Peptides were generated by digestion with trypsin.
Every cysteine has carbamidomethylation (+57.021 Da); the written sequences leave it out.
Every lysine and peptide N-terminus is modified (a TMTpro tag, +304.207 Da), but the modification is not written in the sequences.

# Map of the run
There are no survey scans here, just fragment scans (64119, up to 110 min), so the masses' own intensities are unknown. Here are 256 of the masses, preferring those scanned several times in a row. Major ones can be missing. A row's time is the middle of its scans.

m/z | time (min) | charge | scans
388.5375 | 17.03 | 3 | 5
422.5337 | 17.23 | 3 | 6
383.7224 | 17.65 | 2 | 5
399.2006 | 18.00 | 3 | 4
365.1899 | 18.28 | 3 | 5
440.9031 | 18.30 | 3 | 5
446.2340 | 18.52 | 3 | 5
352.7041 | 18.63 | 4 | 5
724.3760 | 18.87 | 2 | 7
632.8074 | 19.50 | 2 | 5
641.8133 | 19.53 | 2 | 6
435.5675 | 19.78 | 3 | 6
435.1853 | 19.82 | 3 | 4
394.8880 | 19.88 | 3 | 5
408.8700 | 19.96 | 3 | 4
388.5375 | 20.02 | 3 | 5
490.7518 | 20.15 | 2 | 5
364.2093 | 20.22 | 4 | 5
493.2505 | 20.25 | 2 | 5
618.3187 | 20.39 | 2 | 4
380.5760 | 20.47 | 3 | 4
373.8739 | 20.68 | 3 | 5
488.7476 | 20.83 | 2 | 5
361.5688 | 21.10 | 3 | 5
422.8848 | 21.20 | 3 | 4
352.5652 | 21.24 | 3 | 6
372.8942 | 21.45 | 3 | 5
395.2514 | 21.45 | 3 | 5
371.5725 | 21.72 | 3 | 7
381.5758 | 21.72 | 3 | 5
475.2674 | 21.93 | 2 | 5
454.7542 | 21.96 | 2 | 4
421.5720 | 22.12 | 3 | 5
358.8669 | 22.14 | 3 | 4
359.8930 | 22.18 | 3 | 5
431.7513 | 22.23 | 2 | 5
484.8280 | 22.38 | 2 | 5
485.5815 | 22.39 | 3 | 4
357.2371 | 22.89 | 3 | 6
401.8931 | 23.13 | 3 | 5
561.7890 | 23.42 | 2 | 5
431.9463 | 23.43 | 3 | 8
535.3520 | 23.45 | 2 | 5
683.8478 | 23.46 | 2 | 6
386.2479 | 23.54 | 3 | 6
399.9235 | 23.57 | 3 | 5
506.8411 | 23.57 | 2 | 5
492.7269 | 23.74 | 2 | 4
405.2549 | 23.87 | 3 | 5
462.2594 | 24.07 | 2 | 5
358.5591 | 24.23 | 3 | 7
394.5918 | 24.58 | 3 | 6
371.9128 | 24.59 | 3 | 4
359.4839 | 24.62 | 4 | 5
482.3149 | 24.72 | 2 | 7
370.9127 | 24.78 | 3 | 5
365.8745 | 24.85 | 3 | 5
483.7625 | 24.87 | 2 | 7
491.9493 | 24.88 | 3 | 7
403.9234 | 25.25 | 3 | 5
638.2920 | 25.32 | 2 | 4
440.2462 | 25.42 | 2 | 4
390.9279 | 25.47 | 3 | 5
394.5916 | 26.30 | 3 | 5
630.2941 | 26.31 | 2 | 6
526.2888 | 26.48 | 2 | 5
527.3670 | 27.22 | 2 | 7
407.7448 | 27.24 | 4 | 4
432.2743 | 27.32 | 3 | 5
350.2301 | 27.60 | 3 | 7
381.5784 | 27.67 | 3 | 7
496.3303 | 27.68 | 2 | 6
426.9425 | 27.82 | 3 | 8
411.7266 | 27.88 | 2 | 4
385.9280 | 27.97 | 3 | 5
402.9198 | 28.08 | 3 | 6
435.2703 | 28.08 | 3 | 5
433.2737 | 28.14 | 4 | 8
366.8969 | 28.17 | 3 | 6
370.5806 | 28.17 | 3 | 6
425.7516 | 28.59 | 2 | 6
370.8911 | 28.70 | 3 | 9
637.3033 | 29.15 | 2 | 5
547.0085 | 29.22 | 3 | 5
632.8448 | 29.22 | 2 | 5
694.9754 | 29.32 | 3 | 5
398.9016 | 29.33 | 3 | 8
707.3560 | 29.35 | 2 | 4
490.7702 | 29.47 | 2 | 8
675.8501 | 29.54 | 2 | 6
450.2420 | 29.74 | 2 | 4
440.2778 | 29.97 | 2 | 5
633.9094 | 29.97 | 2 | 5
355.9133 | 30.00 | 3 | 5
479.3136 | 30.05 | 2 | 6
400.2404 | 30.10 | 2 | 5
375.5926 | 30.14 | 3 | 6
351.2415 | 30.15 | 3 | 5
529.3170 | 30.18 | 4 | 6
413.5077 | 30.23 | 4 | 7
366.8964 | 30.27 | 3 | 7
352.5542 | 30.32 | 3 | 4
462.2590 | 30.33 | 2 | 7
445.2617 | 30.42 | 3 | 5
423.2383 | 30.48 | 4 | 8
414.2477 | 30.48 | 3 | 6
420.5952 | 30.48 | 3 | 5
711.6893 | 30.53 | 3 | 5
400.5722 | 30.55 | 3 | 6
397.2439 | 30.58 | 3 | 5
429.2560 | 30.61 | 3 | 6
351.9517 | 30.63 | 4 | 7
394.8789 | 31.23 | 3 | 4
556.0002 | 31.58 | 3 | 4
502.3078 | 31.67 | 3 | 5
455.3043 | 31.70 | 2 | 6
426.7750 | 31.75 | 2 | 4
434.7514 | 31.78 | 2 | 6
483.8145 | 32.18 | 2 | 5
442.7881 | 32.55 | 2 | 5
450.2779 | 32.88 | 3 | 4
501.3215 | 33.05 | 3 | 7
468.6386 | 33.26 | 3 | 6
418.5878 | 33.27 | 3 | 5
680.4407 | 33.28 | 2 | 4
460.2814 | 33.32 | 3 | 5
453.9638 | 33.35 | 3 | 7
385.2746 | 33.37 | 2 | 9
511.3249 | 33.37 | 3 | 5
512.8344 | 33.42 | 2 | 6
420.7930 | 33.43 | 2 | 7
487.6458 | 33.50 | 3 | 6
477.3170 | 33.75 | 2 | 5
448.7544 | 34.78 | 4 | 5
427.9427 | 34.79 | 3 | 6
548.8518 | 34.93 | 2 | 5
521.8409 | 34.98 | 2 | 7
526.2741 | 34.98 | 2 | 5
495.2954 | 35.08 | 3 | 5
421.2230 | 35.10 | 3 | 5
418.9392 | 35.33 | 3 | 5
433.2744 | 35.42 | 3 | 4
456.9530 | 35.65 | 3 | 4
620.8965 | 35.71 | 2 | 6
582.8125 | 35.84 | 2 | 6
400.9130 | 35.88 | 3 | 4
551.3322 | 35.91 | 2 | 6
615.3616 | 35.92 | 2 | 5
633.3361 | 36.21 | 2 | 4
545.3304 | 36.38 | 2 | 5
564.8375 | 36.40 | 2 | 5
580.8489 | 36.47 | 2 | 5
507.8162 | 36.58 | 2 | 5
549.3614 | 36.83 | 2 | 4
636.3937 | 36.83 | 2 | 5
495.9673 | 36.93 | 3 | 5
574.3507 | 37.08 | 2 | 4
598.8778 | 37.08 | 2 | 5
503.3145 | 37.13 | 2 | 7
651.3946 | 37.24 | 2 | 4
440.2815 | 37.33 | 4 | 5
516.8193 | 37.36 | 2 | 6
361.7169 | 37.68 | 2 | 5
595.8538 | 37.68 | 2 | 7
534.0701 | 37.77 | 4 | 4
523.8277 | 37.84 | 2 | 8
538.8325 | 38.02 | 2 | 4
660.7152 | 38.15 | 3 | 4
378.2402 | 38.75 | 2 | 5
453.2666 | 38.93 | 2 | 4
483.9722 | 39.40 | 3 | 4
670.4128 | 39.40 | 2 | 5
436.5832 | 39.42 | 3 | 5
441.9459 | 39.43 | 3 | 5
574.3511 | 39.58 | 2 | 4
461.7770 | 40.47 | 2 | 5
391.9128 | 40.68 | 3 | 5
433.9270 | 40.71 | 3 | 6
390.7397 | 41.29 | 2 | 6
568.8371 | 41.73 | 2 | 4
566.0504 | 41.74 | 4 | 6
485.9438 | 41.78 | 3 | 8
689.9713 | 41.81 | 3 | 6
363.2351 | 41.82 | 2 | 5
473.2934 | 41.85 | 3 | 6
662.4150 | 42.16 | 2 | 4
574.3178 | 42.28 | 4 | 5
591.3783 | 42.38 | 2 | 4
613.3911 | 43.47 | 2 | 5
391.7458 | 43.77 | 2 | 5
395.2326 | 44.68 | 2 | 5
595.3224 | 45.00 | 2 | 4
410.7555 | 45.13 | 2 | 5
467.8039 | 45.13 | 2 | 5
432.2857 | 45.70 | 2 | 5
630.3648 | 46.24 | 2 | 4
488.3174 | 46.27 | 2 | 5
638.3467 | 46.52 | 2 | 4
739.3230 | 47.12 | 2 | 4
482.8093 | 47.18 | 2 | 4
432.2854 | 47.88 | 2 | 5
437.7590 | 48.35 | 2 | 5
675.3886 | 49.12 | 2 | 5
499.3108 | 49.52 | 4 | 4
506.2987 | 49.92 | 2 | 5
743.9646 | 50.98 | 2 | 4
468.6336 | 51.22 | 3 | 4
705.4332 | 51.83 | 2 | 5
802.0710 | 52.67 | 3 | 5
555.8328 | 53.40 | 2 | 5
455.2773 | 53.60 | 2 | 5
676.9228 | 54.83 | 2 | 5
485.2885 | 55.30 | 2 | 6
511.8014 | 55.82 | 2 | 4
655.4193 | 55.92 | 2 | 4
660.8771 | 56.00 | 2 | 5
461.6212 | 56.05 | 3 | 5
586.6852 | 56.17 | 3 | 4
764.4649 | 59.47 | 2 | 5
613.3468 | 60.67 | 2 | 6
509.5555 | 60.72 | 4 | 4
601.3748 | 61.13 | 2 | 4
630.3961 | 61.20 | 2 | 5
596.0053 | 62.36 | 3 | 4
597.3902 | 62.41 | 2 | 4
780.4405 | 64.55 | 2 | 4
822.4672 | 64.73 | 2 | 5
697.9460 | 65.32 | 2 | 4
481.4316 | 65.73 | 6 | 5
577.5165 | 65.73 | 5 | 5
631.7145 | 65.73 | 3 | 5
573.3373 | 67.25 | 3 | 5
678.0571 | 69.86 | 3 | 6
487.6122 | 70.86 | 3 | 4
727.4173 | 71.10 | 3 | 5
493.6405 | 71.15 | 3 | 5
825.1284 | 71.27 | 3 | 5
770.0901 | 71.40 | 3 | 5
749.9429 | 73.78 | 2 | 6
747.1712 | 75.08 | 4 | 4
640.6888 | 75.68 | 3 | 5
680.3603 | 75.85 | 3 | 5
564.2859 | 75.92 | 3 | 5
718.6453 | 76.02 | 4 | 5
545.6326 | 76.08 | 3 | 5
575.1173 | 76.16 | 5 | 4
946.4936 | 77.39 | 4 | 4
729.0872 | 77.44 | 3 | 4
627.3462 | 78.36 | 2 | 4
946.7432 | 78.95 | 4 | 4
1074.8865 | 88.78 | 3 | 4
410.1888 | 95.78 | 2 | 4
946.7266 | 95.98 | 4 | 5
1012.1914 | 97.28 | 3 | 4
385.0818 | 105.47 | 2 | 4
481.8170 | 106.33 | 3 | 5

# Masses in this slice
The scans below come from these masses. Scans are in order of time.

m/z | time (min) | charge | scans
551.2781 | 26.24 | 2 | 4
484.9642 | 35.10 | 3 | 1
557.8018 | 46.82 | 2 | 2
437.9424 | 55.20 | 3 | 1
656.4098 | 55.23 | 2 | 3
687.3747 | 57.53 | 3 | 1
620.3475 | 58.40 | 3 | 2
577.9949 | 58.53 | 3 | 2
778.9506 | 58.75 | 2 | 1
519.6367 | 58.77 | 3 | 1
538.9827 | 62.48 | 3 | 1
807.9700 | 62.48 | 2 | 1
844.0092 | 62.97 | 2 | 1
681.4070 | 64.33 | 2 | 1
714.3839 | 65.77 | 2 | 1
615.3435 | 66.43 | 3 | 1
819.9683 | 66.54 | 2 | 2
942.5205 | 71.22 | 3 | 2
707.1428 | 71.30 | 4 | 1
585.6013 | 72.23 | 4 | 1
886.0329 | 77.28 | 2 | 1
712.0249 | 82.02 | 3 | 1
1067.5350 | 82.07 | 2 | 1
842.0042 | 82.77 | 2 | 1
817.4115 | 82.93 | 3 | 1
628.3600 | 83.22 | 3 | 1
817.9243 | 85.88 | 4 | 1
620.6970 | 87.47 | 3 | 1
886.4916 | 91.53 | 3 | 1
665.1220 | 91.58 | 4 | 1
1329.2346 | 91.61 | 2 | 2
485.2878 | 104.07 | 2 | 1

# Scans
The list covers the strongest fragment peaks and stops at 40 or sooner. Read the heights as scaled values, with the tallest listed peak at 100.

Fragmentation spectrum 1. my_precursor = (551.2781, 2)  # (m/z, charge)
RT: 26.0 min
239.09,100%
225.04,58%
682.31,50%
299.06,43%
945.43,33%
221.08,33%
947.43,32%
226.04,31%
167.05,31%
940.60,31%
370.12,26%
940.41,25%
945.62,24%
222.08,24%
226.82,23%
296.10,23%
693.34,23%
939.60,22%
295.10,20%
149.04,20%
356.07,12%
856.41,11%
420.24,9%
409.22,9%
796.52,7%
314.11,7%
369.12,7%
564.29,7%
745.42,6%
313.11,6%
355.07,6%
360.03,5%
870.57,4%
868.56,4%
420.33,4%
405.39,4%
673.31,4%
Best candidate: none found

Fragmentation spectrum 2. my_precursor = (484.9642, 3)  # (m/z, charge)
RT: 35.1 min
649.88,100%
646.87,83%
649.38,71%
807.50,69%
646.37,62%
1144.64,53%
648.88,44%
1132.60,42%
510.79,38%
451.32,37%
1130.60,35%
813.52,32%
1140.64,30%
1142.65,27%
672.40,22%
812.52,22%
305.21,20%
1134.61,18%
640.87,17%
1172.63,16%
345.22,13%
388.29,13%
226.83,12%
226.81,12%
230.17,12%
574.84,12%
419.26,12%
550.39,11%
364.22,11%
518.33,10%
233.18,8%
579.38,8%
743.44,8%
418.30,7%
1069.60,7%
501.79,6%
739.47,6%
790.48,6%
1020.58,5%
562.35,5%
Best candidate: LRDANQK
Chance of being right: 75%
Ion assignments: whole tag at 305.21, b3++ at 345.22, b1 at 418.30, y1 at 451.32, b6++ at 501.79, y2-NH3 at 562.35, y2 at 579.38, b3-NH3 at 672.40, b4-NH3 at 743.44

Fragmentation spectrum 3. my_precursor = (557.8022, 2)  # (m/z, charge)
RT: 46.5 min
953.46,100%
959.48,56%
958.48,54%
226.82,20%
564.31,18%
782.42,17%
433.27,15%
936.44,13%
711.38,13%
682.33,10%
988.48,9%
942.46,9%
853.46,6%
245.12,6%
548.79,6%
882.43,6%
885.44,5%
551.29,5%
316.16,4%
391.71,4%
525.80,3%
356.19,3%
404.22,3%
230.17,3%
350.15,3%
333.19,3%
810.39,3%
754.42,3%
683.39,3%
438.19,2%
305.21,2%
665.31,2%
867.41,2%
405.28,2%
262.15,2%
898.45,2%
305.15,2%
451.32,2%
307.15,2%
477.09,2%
Best candidate: QMFAASR
Chance of being right: 99%
Ion assignments: y2-NH3 at 245.12, y2 at 262.15, whole tag at 305.21, y3-NH3 at 316.16, y3 at 333.19, MFA internal at 350.15, y4 at 404.22, a1 at 405.28, b1 at 433.27, precursor-H2O++ at 548.79, y5 at 551.29, b2 at 564.31, y6-NH3 at 665.31, y6 at 682.33, a3 at 683.39, b3 at 711.38, a4 at 754.42, b4 at 782.42, b5 at 853.46

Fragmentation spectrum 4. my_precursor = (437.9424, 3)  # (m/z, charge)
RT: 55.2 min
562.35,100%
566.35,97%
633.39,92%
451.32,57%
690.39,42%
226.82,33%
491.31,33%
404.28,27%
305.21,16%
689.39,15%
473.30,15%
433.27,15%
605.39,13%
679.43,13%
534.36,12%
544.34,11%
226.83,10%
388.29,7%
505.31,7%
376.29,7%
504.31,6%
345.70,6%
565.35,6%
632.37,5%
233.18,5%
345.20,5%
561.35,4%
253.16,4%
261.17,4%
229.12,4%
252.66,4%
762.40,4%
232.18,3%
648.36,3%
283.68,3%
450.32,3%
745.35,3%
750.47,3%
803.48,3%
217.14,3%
Best candidate: VSAALDK
Chance of being right: 98%
Ion assignments: LD internal at 229.12, y2++ at 283.68, whole tag at 305.21, a1 at 376.29, b1 at 404.28, y1 at 451.32, b2-H2O at 473.30, b2 at 491.31, a3 at 534.36, b3-H2O at 544.34, b3 at 562.35, y2 at 566.35, a4 at 605.39, b4 at 633.39, y3 at 679.43, y4 at 750.47

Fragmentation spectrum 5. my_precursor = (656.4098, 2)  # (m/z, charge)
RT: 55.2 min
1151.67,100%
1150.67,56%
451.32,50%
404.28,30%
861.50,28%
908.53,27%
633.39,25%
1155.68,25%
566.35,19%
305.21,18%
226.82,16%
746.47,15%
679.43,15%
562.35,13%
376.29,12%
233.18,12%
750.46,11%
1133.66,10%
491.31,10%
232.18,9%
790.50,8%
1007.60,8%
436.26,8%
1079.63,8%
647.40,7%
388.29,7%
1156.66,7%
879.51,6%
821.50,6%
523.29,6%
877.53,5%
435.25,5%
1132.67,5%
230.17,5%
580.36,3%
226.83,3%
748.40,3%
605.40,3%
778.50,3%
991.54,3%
The same neutral mass as scan 4, at another charge and at about the same time. Shared peaks include scan 4's b1, b2, b3, b4, y1, y2, y3 and y4.
Best candidate: VSAALDK
Chance of being right: 99%
Ion assignments: whole tag at 305.21, a1 at 376.29, b1 at 404.28, y1 at 451.32, b2 at 491.31, b3 at 562.35, y2 at 566.35, a4 at 605.40, b4 at 633.39, precursor-H2O++ at 647.40, y3 at 679.43, b5 at 746.47, y4 at 750.46, y5 at 821.50, b6 at 861.50, y6 at 908.53

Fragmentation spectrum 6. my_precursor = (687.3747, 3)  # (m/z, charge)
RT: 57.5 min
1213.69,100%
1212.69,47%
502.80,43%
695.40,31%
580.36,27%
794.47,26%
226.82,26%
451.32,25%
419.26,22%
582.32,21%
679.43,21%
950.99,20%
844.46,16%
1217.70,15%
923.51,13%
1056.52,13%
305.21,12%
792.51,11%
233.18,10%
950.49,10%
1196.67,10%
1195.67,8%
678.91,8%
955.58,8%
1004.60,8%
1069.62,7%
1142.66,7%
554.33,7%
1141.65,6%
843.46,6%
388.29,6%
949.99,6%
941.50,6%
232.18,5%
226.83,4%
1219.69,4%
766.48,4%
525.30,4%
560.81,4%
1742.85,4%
Best candidate: YGISTDDPNKWR
Chance of being right: 90%
Ion assignments: whole tag at 305.21, y5++ at 502.80, b2 at 525.30, y5 at 1004.60, b7 at 1056.52

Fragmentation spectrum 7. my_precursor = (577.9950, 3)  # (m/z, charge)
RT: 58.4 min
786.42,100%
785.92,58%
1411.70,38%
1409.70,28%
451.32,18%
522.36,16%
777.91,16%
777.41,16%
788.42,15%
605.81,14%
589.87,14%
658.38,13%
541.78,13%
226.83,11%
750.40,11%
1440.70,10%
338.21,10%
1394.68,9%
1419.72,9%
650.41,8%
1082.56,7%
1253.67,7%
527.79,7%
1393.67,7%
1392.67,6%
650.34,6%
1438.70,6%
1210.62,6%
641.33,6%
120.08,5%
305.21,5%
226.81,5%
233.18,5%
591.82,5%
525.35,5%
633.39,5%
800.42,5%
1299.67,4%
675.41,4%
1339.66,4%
Best candidate: VRDMFEQAK
Chance of being right: 99%
Ion assignments: immonium F at 120.08, whole tag at 305.21, b3++ at 338.21, y1 at 451.32, y2 at 522.36, b6++ at 541.78, b7++ at 605.81, y3-NH3 at 633.39, b8++ at 641.33, y3 at 650.41, b3-NH3 at 658.38, b3 at 675.41, b6 at 1082.56, b7 at 1210.62

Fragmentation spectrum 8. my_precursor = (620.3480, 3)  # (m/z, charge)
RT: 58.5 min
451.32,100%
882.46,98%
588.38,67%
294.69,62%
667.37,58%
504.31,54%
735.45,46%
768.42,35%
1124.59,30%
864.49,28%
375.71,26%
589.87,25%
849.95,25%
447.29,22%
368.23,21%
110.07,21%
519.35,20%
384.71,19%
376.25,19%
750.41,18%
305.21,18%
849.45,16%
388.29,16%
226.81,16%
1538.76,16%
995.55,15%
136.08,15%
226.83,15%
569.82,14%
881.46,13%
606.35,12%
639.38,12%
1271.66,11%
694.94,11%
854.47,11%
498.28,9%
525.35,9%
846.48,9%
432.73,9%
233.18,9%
Best candidate: AAGYTNIEFHK
Chance of being right: 99%
Ion assignments: immonium H at 110.07, immonium Y at 136.08, y2++ at 294.69, whole tag at 305.21, y3++ at 368.23, b1 at 376.25, b2 at 447.29, y1 at 451.32, b3 at 504.31, y2 at 588.38, a4 at 639.38, b4 at 667.37, y3 at 735.45, b5-H2O at 750.41, b5 at 768.42, y4-H2O at 846.48, a6 at 854.47, y4 at 864.49, b6 at 882.46, b7 at 995.55, b8 at 1124.59, b9 at 1271.66

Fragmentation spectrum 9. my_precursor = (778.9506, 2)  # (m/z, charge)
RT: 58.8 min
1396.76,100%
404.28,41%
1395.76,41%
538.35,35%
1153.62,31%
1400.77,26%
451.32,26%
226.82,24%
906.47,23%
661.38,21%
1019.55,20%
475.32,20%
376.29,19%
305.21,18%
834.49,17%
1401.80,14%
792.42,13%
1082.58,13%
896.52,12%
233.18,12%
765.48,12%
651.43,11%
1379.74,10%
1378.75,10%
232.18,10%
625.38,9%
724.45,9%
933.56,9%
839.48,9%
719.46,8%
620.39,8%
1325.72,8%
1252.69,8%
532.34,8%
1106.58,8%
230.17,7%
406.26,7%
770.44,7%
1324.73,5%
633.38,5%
Best candidate: VAGEMNLSK
Chance of being right: 99%
Ion assignments: whole tag at 305.21, a1 at 376.29, b1 at 404.28, y1 at 451.32, b2 at 475.32, b3 at 532.34, y2 at 538.35, a4 at 633.38, y3 at 651.43, b4 at 661.38, y4 at 765.48, precursor-NH3++ at 770.44, b5 at 792.42, y5 at 896.52, b6 at 906.47, b7 at 1019.55, y7 at 1082.58, b8 at 1106.58, y8 at 1153.62

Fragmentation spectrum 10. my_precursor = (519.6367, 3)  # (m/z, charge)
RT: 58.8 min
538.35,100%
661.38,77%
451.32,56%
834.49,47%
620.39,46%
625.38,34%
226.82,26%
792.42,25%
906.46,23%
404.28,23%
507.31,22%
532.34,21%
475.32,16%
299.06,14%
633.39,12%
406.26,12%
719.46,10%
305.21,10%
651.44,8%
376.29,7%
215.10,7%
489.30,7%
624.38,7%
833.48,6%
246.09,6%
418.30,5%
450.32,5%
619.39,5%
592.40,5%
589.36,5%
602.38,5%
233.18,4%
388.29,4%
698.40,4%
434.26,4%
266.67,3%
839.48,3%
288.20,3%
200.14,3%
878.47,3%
The same neutral mass as scan 9, in a different charge state and at about the same time. Shared peaks include that scan's b2, b3, b4, b5, b6, y1, y2 and y3.
Best candidate: VAGEMNLSK
Chance of being right: 99%
Ion assignments: MN internal at 246.09, whole tag at 305.21, a1 at 376.29, b1 at 404.28, y1 at 451.32, b2 at 475.32, b3 at 532.34, y2 at 538.35, a4 at 633.39, y3 at 651.44, b4 at 661.38, b5 at 792.42, a6 at 878.47, b6 at 906.46

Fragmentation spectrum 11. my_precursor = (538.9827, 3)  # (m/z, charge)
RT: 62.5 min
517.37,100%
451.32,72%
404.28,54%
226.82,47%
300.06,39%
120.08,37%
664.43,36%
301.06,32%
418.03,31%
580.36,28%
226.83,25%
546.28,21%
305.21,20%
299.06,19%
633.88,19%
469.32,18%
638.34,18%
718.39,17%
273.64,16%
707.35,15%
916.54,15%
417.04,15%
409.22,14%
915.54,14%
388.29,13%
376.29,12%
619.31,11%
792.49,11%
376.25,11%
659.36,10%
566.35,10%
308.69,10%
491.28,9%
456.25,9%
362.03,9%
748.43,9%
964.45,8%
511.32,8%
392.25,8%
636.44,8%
Best candidate: VIFQNEEK
Chance of being right: 99%
Ion assignments: immonium F at 120.08, whole tag at 305.21, a1 at 376.29, b1 at 404.28, y1 at 451.32, b2 at 517.37, y2 at 580.36, a3 at 636.44, b3 at 664.43, b4 at 792.49

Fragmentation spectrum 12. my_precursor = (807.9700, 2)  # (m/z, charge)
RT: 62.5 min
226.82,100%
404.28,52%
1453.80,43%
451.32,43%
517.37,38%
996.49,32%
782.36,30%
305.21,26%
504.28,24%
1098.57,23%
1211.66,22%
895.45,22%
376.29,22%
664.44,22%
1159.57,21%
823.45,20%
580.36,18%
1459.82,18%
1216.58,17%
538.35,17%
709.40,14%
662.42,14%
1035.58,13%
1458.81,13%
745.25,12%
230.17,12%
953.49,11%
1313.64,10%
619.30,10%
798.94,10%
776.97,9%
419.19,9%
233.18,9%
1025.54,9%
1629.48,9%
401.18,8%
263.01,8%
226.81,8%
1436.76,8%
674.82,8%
The same neutral mass as scan 11, in a different charge state and at about the same time. Shared peaks include scan 11's b1, b2, b3, y1 and y2.
Best candidate: VIFQNEEK
Chance of being right: 99%
Ion assignments: whole tag at 305.21, a1 at 376.29, b1 at 404.28, y1 at 451.32, b2 at 517.37, y2 at 580.36, b3 at 664.44, y3 at 709.40, y4 at 823.45, b6 at 1035.58, y6 at 1098.57, y7 at 1211.66

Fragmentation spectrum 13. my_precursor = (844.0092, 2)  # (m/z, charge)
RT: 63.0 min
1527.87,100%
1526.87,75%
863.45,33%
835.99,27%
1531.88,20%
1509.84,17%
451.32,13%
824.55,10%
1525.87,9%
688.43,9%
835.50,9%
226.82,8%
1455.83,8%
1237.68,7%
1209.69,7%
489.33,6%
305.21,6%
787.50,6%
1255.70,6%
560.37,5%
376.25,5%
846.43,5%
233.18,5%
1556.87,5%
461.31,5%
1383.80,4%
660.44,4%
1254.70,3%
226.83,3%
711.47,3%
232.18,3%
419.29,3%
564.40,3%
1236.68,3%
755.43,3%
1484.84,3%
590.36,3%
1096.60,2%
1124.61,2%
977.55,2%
Best candidate: REGTDLFLK
Chance of being right: 90%
Ion assignments: whole tag at 305.21, y1 at 451.32, b1 at 461.31, y2 at 564.40, b2 at 590.36, y3 at 711.47, y4 at 824.55, precursor-NH3++ at 835.50, b5-NH3 at 846.43, b5 at 863.45, b8 at 1236.68

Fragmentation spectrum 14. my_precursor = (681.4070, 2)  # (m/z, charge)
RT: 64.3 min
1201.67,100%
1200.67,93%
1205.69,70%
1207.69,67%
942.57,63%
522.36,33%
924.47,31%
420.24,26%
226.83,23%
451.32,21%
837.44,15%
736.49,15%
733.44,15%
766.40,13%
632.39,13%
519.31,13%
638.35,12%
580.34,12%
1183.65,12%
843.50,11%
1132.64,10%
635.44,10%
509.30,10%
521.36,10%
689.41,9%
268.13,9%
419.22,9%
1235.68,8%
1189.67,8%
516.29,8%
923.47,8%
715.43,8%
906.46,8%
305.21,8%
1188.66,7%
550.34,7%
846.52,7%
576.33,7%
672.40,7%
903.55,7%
Best candidate: DVLTLGQGVR
Chance of being right: 99%
Ion assignments: whole tag at 305.21, b1 at 420.24, y5 at 516.29, b2 at 519.31, b3 at 632.39, precursor-H2O++ at 672.40, b4-H2O at 715.43, b4 at 733.44, y8 at 843.50, b5 at 846.52, b6 at 903.55, y9 at 942.57
Probable co-eluting peptide: GFEQASPSTVTLAK, 3+, precursor 682.06. Ions: y1 at 451.32, b2 at 509.30, y2 at 522.36, y3 at 635.44, b3 at 638.35, y4 at 736.49, b4 at 766.40, b5 at 837.44, b6 at 924.47

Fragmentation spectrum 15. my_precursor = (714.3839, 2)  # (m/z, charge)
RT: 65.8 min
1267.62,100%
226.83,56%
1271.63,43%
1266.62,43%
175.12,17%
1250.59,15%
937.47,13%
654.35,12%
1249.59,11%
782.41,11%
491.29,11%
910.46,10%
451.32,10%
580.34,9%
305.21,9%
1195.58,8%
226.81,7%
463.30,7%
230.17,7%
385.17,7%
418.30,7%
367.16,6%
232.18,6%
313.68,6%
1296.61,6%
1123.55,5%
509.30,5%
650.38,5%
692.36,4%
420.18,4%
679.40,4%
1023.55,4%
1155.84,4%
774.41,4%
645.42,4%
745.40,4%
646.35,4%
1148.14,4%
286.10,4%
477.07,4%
Best candidate: WYQQLTER
Chance of being right: 99%
Ion assignments: y1 at 175.12, whole tag at 305.21, a1 at 463.30, b1 at 491.29, y5 at 646.35, b2 at 654.35, y6 at 774.41, b3 at 782.41, b4 at 910.46, y7 at 937.47, b5 at 1023.55

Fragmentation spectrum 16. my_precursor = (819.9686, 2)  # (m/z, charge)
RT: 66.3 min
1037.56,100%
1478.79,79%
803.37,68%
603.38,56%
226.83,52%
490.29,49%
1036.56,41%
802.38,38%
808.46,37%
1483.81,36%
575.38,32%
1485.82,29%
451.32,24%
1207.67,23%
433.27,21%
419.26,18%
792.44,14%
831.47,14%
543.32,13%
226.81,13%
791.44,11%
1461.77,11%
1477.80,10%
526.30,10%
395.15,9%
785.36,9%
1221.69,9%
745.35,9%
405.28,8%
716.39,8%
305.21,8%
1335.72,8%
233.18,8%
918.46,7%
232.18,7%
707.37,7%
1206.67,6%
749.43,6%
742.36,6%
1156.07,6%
Best candidate: QGIPMPPAPGITR
Chance of being right: 90%
Ion assignments: whole tag at 305.21, a1 at 405.28, b1 at 433.27, b2 at 490.29, y5-NH3 at 526.30, y5 at 543.32, a3 at 575.38, b3 at 603.38, y8-NH3 at 791.44, y8 at 808.46, b5 at 831.47, y10 at 1036.56, y12 at 1206.67

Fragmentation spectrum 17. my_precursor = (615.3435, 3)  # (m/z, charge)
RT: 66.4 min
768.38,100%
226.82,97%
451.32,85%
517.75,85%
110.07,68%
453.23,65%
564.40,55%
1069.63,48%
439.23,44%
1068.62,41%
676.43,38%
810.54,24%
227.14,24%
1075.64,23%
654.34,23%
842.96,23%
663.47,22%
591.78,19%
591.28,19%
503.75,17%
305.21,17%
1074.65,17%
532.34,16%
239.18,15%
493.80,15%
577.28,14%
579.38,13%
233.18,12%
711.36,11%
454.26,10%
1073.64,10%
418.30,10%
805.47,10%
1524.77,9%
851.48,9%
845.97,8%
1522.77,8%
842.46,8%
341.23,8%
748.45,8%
Best candidate: SFDGGHEFVLK
Chance of being right: 99%
Ion assignments: immonium H at 110.07, whole tag at 305.21, y1 at 451.32, b6++ at 453.23, b7++ at 517.75, y2 at 564.40, b8++ at 591.28, b8++ iso1 at 591.78, b3 at 654.34, y3 at 663.47, b4 at 711.36, b5 at 768.38, y4 at 810.54

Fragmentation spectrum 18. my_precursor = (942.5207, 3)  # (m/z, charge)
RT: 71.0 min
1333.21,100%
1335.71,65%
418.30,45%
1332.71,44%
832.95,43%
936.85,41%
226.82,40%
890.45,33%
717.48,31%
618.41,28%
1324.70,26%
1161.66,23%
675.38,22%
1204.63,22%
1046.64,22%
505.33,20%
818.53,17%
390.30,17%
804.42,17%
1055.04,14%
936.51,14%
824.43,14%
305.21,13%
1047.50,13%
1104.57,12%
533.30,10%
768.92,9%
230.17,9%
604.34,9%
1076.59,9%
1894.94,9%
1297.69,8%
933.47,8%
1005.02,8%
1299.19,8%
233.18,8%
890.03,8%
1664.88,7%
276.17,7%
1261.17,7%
Best candidate: ISLVTLDDQGKNEEAASAVTR
Chance of being right: 99%
Ion assignments: y2 at 276.17, whole tag at 305.21, a1 at 390.30, b1 at 418.30, b2 at 505.33, y5 at 533.30, y6 at 604.34, b3 at 618.41, y7 at 675.38, b4 at 717.48, y12++ at 768.92, y8 at 804.42, b5 at 818.53, y13-NH3++ at 824.43, y13++ at 832.95, b11++ at 890.03, y14++ at 890.45, y9 at 933.47, precursor-H2O+++ at 936.51, precursor-NH3+++ at 936.85, b7 at 1046.64, y10 at 1047.50, y17++ at 1055.04, y18++ at 1104.57, b8 at 1161.66, y20++ at 1204.63, y13 at 1664.88, y15 at 1894.94

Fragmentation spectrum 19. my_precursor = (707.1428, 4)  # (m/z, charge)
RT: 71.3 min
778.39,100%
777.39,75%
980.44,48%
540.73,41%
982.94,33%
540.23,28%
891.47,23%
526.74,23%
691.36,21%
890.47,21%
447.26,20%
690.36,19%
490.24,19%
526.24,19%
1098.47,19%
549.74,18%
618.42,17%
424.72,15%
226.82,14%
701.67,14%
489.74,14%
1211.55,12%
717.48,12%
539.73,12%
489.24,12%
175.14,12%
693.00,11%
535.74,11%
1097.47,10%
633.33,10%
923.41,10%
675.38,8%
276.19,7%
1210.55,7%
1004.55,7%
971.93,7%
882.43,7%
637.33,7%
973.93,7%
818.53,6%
Same neutral mass as scan 18, at another charge and at about the same time. Recurring here: that scan's b3, b4, b5, y7 and y14++.
Best candidate: ISLVTLDDQGKNEEAASAVTR
Chance of being right: 90%
Ion assignments: b3 at 618.42, y7 at 675.38, b4 at 717.48, b5 at 818.53, y14++ at 890.47

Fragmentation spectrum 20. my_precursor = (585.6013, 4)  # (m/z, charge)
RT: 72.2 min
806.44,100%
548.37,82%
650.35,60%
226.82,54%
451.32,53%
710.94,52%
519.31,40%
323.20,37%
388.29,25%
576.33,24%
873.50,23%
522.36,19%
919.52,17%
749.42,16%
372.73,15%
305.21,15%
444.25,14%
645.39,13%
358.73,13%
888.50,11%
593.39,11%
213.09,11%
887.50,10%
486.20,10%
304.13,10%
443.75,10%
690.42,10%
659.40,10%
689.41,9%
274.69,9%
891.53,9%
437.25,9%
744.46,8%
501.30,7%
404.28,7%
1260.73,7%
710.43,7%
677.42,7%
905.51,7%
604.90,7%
Best candidate: VDMVGLPDKVEPK
Chance of being right: 99%
Ion assignments: PD internal at 213.09, y2++ at 274.69, whole tag at 305.21, b1 at 404.28, y1 at 451.32, b2-H2O at 501.30, b2 at 519.31, y2 at 548.37, y5++ at 604.90, PDK internal at 645.39, b3 at 650.35, y3-H2O at 659.40, y3 at 677.42, y7++ at 710.94, PDKV internal at 744.46, b4 at 749.42, b5 at 806.44, PDKVE internal at 873.50, b11-H2O++ at 887.50, a6 at 891.53, b6 at 919.52

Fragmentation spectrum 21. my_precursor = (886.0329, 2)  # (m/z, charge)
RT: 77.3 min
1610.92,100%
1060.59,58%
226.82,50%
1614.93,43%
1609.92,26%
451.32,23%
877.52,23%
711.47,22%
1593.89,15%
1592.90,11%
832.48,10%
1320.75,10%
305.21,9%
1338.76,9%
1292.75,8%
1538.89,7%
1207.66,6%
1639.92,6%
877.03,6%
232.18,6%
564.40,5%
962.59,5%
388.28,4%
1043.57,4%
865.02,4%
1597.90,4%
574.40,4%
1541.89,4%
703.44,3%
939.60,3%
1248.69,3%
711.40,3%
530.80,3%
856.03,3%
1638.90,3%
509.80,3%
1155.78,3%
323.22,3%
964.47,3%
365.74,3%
Best candidate: LREELDFLK
Chance of being right: 99%
Ion assignments: whole tag at 305.21, y1 at 451.32, b6++ at 530.80, y2 at 564.40, b2 at 574.40, b3 at 703.44, y3 at 711.47, b4 at 832.48, precursor-H2O++ at 877.03, precursor-NH3++ at 877.52, b6-NH3 at 1043.57, b6 at 1060.59, b7 at 1207.66, a8 at 1292.75, b8 at 1320.75

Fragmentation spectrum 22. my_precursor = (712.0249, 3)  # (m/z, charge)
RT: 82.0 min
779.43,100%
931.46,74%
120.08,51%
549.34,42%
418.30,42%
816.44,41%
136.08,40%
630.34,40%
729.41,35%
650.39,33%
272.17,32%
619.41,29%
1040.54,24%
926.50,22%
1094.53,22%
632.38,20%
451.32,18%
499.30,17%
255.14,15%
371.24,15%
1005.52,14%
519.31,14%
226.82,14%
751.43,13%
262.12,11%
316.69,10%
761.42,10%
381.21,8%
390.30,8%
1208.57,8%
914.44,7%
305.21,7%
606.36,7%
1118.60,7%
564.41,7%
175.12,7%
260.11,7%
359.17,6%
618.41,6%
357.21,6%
Best candidate: LMTEFNYN(deam)SVMQVPR
Chance of being right: 99%
Ion assignments: immonium F at 120.08, immonium Y at 136.08, y1 at 175.12, y2-NH3 at 255.14, MQ internal at 260.11, FN internal at 262.12, y2 at 272.17, whole tag at 305.21, VMQ internal at 359.17, y3 at 371.24, a1 at 390.30, b1 at 418.30, y4 at 499.30, b2 at 549.34, y5 at 630.34, b3-H2O at 632.38, b3 at 650.39, y6 at 729.41, a4 at 751.43, b4-H2O at 761.42, b4 at 779.43, y7 at 816.44, y8-NH3 at 914.44, b5 at 926.50, y8 at 931.46, b6 at 1040.54, y9 at 1094.53, y10 at 1208.57

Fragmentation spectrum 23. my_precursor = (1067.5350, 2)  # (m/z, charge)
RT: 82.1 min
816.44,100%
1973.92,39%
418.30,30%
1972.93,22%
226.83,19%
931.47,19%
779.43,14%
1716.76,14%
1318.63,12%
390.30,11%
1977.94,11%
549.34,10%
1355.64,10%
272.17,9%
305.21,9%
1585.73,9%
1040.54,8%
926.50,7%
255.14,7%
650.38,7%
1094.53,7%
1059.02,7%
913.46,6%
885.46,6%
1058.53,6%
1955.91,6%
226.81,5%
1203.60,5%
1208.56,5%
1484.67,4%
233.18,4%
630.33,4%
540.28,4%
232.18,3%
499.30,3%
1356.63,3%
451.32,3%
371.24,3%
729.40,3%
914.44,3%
The same neutral mass as scan 22, in a different charge state and at about the same time. Shared peaks include that scan's y3, y4, y5, y6, y7, y8, y9 and y10.
Best candidate: LMTEFNYN(deam)SVMQVPR
Chance of being right: 99%
Ion assignments: y2-NH3 at 255.14, y2 at 272.17, whole tag at 305.21, y3 at 371.24, a1 at 390.30, b1 at 418.30, y4 at 499.30, b2 at 549.34, y5 at 630.33, b3 at 650.38, y6 at 729.40, b4 at 779.43, y7 at 816.44, y8-H2O at 913.46, y8-NH3 at 914.44, b5 at 926.50, y8 at 931.47, b6 at 1040.54, precursor-H2O++ at 1058.53, precursor-NH3++ at 1059.02, y9 at 1094.53, b7 at 1203.60, y10 at 1208.56, b8 at 1318.63, y11 at 1355.64, y12 at 1484.67, y13 at 1585.73, y14 at 1716.76

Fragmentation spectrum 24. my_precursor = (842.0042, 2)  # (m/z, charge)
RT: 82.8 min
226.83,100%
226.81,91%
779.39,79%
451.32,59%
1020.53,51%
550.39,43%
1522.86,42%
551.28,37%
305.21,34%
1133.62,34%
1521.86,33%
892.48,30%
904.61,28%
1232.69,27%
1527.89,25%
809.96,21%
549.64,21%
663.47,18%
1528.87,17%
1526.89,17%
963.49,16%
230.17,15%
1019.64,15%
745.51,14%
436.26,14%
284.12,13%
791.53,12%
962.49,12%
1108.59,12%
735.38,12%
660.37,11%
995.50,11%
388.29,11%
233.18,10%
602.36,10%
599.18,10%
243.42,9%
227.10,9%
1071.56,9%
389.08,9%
Best candidate: MDLDLQIVK
Chance of being right: 99%
Ion assignments: whole tag at 305.21, b1 at 436.26, y1 at 451.32, y2 at 550.39, b2 at 551.28, y3 at 663.47, b4 at 779.39, y4 at 791.53, b5 at 892.48, y5 at 904.61, y6 at 1019.64, b6 at 1020.53, b7 at 1133.62, b8 at 1232.69

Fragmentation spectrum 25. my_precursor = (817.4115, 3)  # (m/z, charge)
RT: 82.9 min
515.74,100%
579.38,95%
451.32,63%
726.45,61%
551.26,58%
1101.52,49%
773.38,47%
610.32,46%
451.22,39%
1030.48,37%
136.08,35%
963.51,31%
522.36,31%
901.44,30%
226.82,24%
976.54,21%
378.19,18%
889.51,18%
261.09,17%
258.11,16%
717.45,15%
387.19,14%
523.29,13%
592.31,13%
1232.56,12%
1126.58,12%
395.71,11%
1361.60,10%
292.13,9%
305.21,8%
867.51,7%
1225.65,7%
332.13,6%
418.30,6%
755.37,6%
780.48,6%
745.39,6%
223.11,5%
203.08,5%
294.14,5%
Best candidate: SMSYQEAMELSYFGAK
Chance of being right: 99%
Ion assignments: immonium Y at 136.08, AM internal at 203.08, QE internal at 258.11, ME internal at 261.09, YQ internal at 292.13, whole tag at 305.21, EAM internal at 332.13, y1 at 451.32, y2 at 522.36, b2 at 523.29, y3 at 579.38, b3-H2O at 592.31, b3 at 610.32, y4 at 726.45, b4-H2O at 755.37, b4 at 773.38, y5 at 889.51, b5 at 901.44, y6 at 976.54, b6 at 1030.48, b7 at 1101.52, b8 at 1232.56, b9 at 1361.60
Probable co-eluting peptide: LLGEMDYVTGNSSSELK, 3+, precursor 817.77. Ions: b4 at 717.45, y4 at 780.48, y5 at 867.51, b6 at 963.51, b7 at 1126.58, b8 at 1225.65

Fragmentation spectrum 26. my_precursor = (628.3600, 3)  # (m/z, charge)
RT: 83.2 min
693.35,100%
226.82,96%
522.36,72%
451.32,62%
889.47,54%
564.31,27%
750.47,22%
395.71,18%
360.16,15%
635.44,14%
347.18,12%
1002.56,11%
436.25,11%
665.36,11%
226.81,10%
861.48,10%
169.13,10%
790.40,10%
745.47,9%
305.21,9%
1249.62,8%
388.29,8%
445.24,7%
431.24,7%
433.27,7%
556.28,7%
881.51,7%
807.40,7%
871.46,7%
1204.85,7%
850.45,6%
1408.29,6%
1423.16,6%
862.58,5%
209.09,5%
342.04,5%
Best candidate: MQEPVLMDLAK
Chance of being right: 99%
Ion assignments: whole tag at 305.21, LMD internal at 360.16, b1 at 436.25, y1 at 451.32, y2 at 522.36, PVLMD internal at 556.28, b2 at 564.31, y3 at 635.44, a3 at 665.36, b3 at 693.35, y4 at 750.47, b4 at 790.40, a5 at 861.48, b5-H2O at 871.46, y5 at 881.51, b5 at 889.47, b6 at 1002.56

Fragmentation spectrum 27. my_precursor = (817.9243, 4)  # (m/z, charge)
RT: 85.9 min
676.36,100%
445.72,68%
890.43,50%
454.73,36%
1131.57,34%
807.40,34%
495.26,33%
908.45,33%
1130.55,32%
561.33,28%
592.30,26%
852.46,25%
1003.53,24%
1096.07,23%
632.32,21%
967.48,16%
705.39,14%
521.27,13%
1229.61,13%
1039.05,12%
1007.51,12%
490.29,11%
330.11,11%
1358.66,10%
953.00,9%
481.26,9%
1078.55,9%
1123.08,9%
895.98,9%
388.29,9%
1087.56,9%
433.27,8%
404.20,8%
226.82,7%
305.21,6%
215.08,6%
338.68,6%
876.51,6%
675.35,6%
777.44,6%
Best candidate: GAGADMTVANATNKEVYDFLATASSR
Chance of being right: 99%
Ion assignments: whole tag at 305.21, b2 at 433.27, b3 at 490.29, y5 at 521.27, b4 at 561.33, y6 at 592.30, b5 at 676.36, y7 at 705.39, TNKE internal at 777.44, b6 at 807.40, y8 at 852.46, b7-H2O at 890.43, y13++ at 895.98, b7 at 908.45, y14++ at 953.00, y9 at 967.48, y15++ at 1003.53, b8 at 1007.51, y16++ at 1039.05, b9 at 1078.55, y17-NH3++ at 1087.56, y17++ at 1096.07, y18-NH3++ at 1123.08, y10 at 1130.55, y11 at 1229.61, y12 at 1358.66

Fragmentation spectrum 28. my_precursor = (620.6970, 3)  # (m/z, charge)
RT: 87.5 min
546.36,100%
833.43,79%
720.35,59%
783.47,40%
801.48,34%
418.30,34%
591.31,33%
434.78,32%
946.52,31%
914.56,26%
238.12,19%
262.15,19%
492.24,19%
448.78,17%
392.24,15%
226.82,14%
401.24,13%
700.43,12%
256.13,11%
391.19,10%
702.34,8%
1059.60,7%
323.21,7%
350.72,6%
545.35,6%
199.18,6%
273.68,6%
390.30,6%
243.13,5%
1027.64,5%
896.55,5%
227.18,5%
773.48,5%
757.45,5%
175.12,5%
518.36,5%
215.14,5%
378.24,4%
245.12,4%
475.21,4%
Best candidate: IQPGTLILEVTESR
Chance of being right: 99%
Ion assignments: y1 at 175.12, LI-CO internal at 199.18, TL internal at 215.14, LI internal at 227.18, PGT-H2O internal at 238.12, LE internal at 243.13, y2-NH3 at 245.12, PGT internal at 256.13, y2 at 262.15, a1 at 390.30, y3 at 391.19, b1 at 418.30, y4-NH3 at 475.21, y4 at 492.24, a2 at 518.36, b2 at 546.36, y5 at 591.31, b4 at 700.43, y6-H2O at 702.34, y6 at 720.35, a5 at 773.48, b5-H2O at 783.47, b5 at 801.48, y7 at 833.43, b6-H2O at 896.55, b6 at 914.56, y8 at 946.52, b7 at 1027.64, y9 at 1059.60

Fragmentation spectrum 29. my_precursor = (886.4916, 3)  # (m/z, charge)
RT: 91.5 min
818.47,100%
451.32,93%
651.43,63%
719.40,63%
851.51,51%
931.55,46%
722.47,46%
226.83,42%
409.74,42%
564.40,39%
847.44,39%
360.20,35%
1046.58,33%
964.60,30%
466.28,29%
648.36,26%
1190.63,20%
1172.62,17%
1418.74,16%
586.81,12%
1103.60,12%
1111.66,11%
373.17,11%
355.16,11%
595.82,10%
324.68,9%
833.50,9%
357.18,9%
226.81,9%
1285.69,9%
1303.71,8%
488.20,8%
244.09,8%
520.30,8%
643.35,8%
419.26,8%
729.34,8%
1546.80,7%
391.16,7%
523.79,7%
Best candidate: NTQAVLDGSLDQFIEASLK
Chance of being right: 99%
Ion assignments: DQ internal at 244.09, LDQ internal at 357.18, LDGS internal at 373.17, DQF internal at 391.16, b1 at 419.26, y1 at 451.32, b2 at 520.30, y2 at 564.40, b3 at 648.36, y3 at 651.43, b4 at 719.40, y4 at 722.47, b5 at 818.47, y5-H2O at 833.50, y5 at 851.51, b6 at 931.55, y6 at 964.60, b7 at 1046.58, b8 at 1103.60, y7 at 1111.66, b9-H2O at 1172.62, b9 at 1190.63, b10 at 1303.71, b11 at 1418.74, b12 at 1546.80

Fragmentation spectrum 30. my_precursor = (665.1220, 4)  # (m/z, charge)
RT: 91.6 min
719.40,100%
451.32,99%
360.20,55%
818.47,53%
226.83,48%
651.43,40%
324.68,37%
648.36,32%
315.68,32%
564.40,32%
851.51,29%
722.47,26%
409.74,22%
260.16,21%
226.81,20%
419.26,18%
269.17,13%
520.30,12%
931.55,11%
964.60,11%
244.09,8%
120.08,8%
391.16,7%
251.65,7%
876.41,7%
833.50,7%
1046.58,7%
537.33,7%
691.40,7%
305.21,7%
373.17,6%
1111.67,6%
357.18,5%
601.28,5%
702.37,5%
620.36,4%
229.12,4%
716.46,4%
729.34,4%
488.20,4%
Same neutral mass as scan 29, at another charge and at about the same time. Recurring here: that scan's b7, y1, y2, y3, y4, y5, y6 and y7.
Best candidate: NTQAVLDGSLDQFIEASLK
Chance of being right: 99%
Ion assignments: immonium F at 120.08, LD internal at 229.12, DQ internal at 244.09, whole tag at 305.21, LDQ internal at 357.18, LDGS internal at 373.17, DQF internal at 391.16, b1 at 419.26, y1 at 451.32, b2 at 520.30, y2 at 564.40, y8++ at 620.36, b3 at 648.36, y3 at 651.43, a4 at 691.40, b4-NH3 at 702.37, b4 at 719.40, y4 at 722.47, b5 at 818.47, y5-H2O at 833.50, y5 at 851.51, b6 at 931.55, y6 at 964.60, b7 at 1046.58, y7 at 1111.67

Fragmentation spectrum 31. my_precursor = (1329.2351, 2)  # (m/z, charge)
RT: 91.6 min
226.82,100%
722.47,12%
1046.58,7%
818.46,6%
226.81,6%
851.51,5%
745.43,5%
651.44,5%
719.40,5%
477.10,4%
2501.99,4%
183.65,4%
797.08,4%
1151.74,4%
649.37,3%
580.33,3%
The same neutral mass as scan 29, in a different charge state and at about the same time. Shared peaks include that scan's b4, b5, b7, y3, y4 and y5.
Best candidate: NTQAVLDGSLDQFIEASLK
Chance of being right: 90%
Ion assignments: y3 at 651.44, b4 at 719.40, y4 at 722.47, b5 at 818.46, y5 at 851.51, b7 at 1046.58

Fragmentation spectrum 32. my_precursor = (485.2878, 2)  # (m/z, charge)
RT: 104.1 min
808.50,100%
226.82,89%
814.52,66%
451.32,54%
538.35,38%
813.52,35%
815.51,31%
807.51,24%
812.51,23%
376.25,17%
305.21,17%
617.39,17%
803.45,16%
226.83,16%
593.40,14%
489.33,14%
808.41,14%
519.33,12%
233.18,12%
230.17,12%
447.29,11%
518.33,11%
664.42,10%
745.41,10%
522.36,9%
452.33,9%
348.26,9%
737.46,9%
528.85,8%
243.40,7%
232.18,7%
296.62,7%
Best candidate: no reliable match

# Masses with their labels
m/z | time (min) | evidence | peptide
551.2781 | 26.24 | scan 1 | not assigned
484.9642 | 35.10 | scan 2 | LRDANQK (uncertain)
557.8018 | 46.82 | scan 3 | QMFAASR
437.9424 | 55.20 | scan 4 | VSAALDK
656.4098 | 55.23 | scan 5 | VSAALDK
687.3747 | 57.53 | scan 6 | YGISTDDPNKWR
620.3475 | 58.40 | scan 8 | AAGYTNIEFHK
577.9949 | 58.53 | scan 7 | VRDMFEQAK
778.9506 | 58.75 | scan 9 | VAGEMNLSK
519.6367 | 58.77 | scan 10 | VAGEMNLSK
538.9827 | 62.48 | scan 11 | VIFQNEEK
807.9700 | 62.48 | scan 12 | VIFQNEEK
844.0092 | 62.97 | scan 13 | REGTDLFLK
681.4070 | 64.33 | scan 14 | DVLTLGQGVR
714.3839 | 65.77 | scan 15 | WYQQLTER
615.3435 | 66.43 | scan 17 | SFDGGHEFVLK
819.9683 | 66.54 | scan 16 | QGIPMPPAPGITR
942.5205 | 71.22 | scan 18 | ISLVTLDDQGKNEEAASAVTR
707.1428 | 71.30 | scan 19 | ISLVTLDDQGKNEEAASAVTR
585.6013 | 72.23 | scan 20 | VDMVGLPDKVEPK
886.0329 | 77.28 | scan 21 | LREELDFLK
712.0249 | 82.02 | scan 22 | LMTEFNYN(deam)SVMQVPR
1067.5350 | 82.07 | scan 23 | LMTEFNYN(deam)SVMQVPR
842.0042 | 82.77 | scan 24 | MDLDLQIVK
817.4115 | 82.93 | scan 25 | SMSYQEAMELSYFGAK
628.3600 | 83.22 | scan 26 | MQEPVLMDLAK
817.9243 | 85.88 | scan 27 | GAGADMTVANATNKEVYDFLATASSR
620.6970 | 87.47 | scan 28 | IQPGTLILEVTESR
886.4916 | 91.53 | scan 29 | NTQAVLDGSLDQFIEASLK
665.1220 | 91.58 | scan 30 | NTQAVLDGSLDQFIEASLK
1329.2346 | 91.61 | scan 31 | NTQAVLDGSLDQFIEASLK
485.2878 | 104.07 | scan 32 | not assigned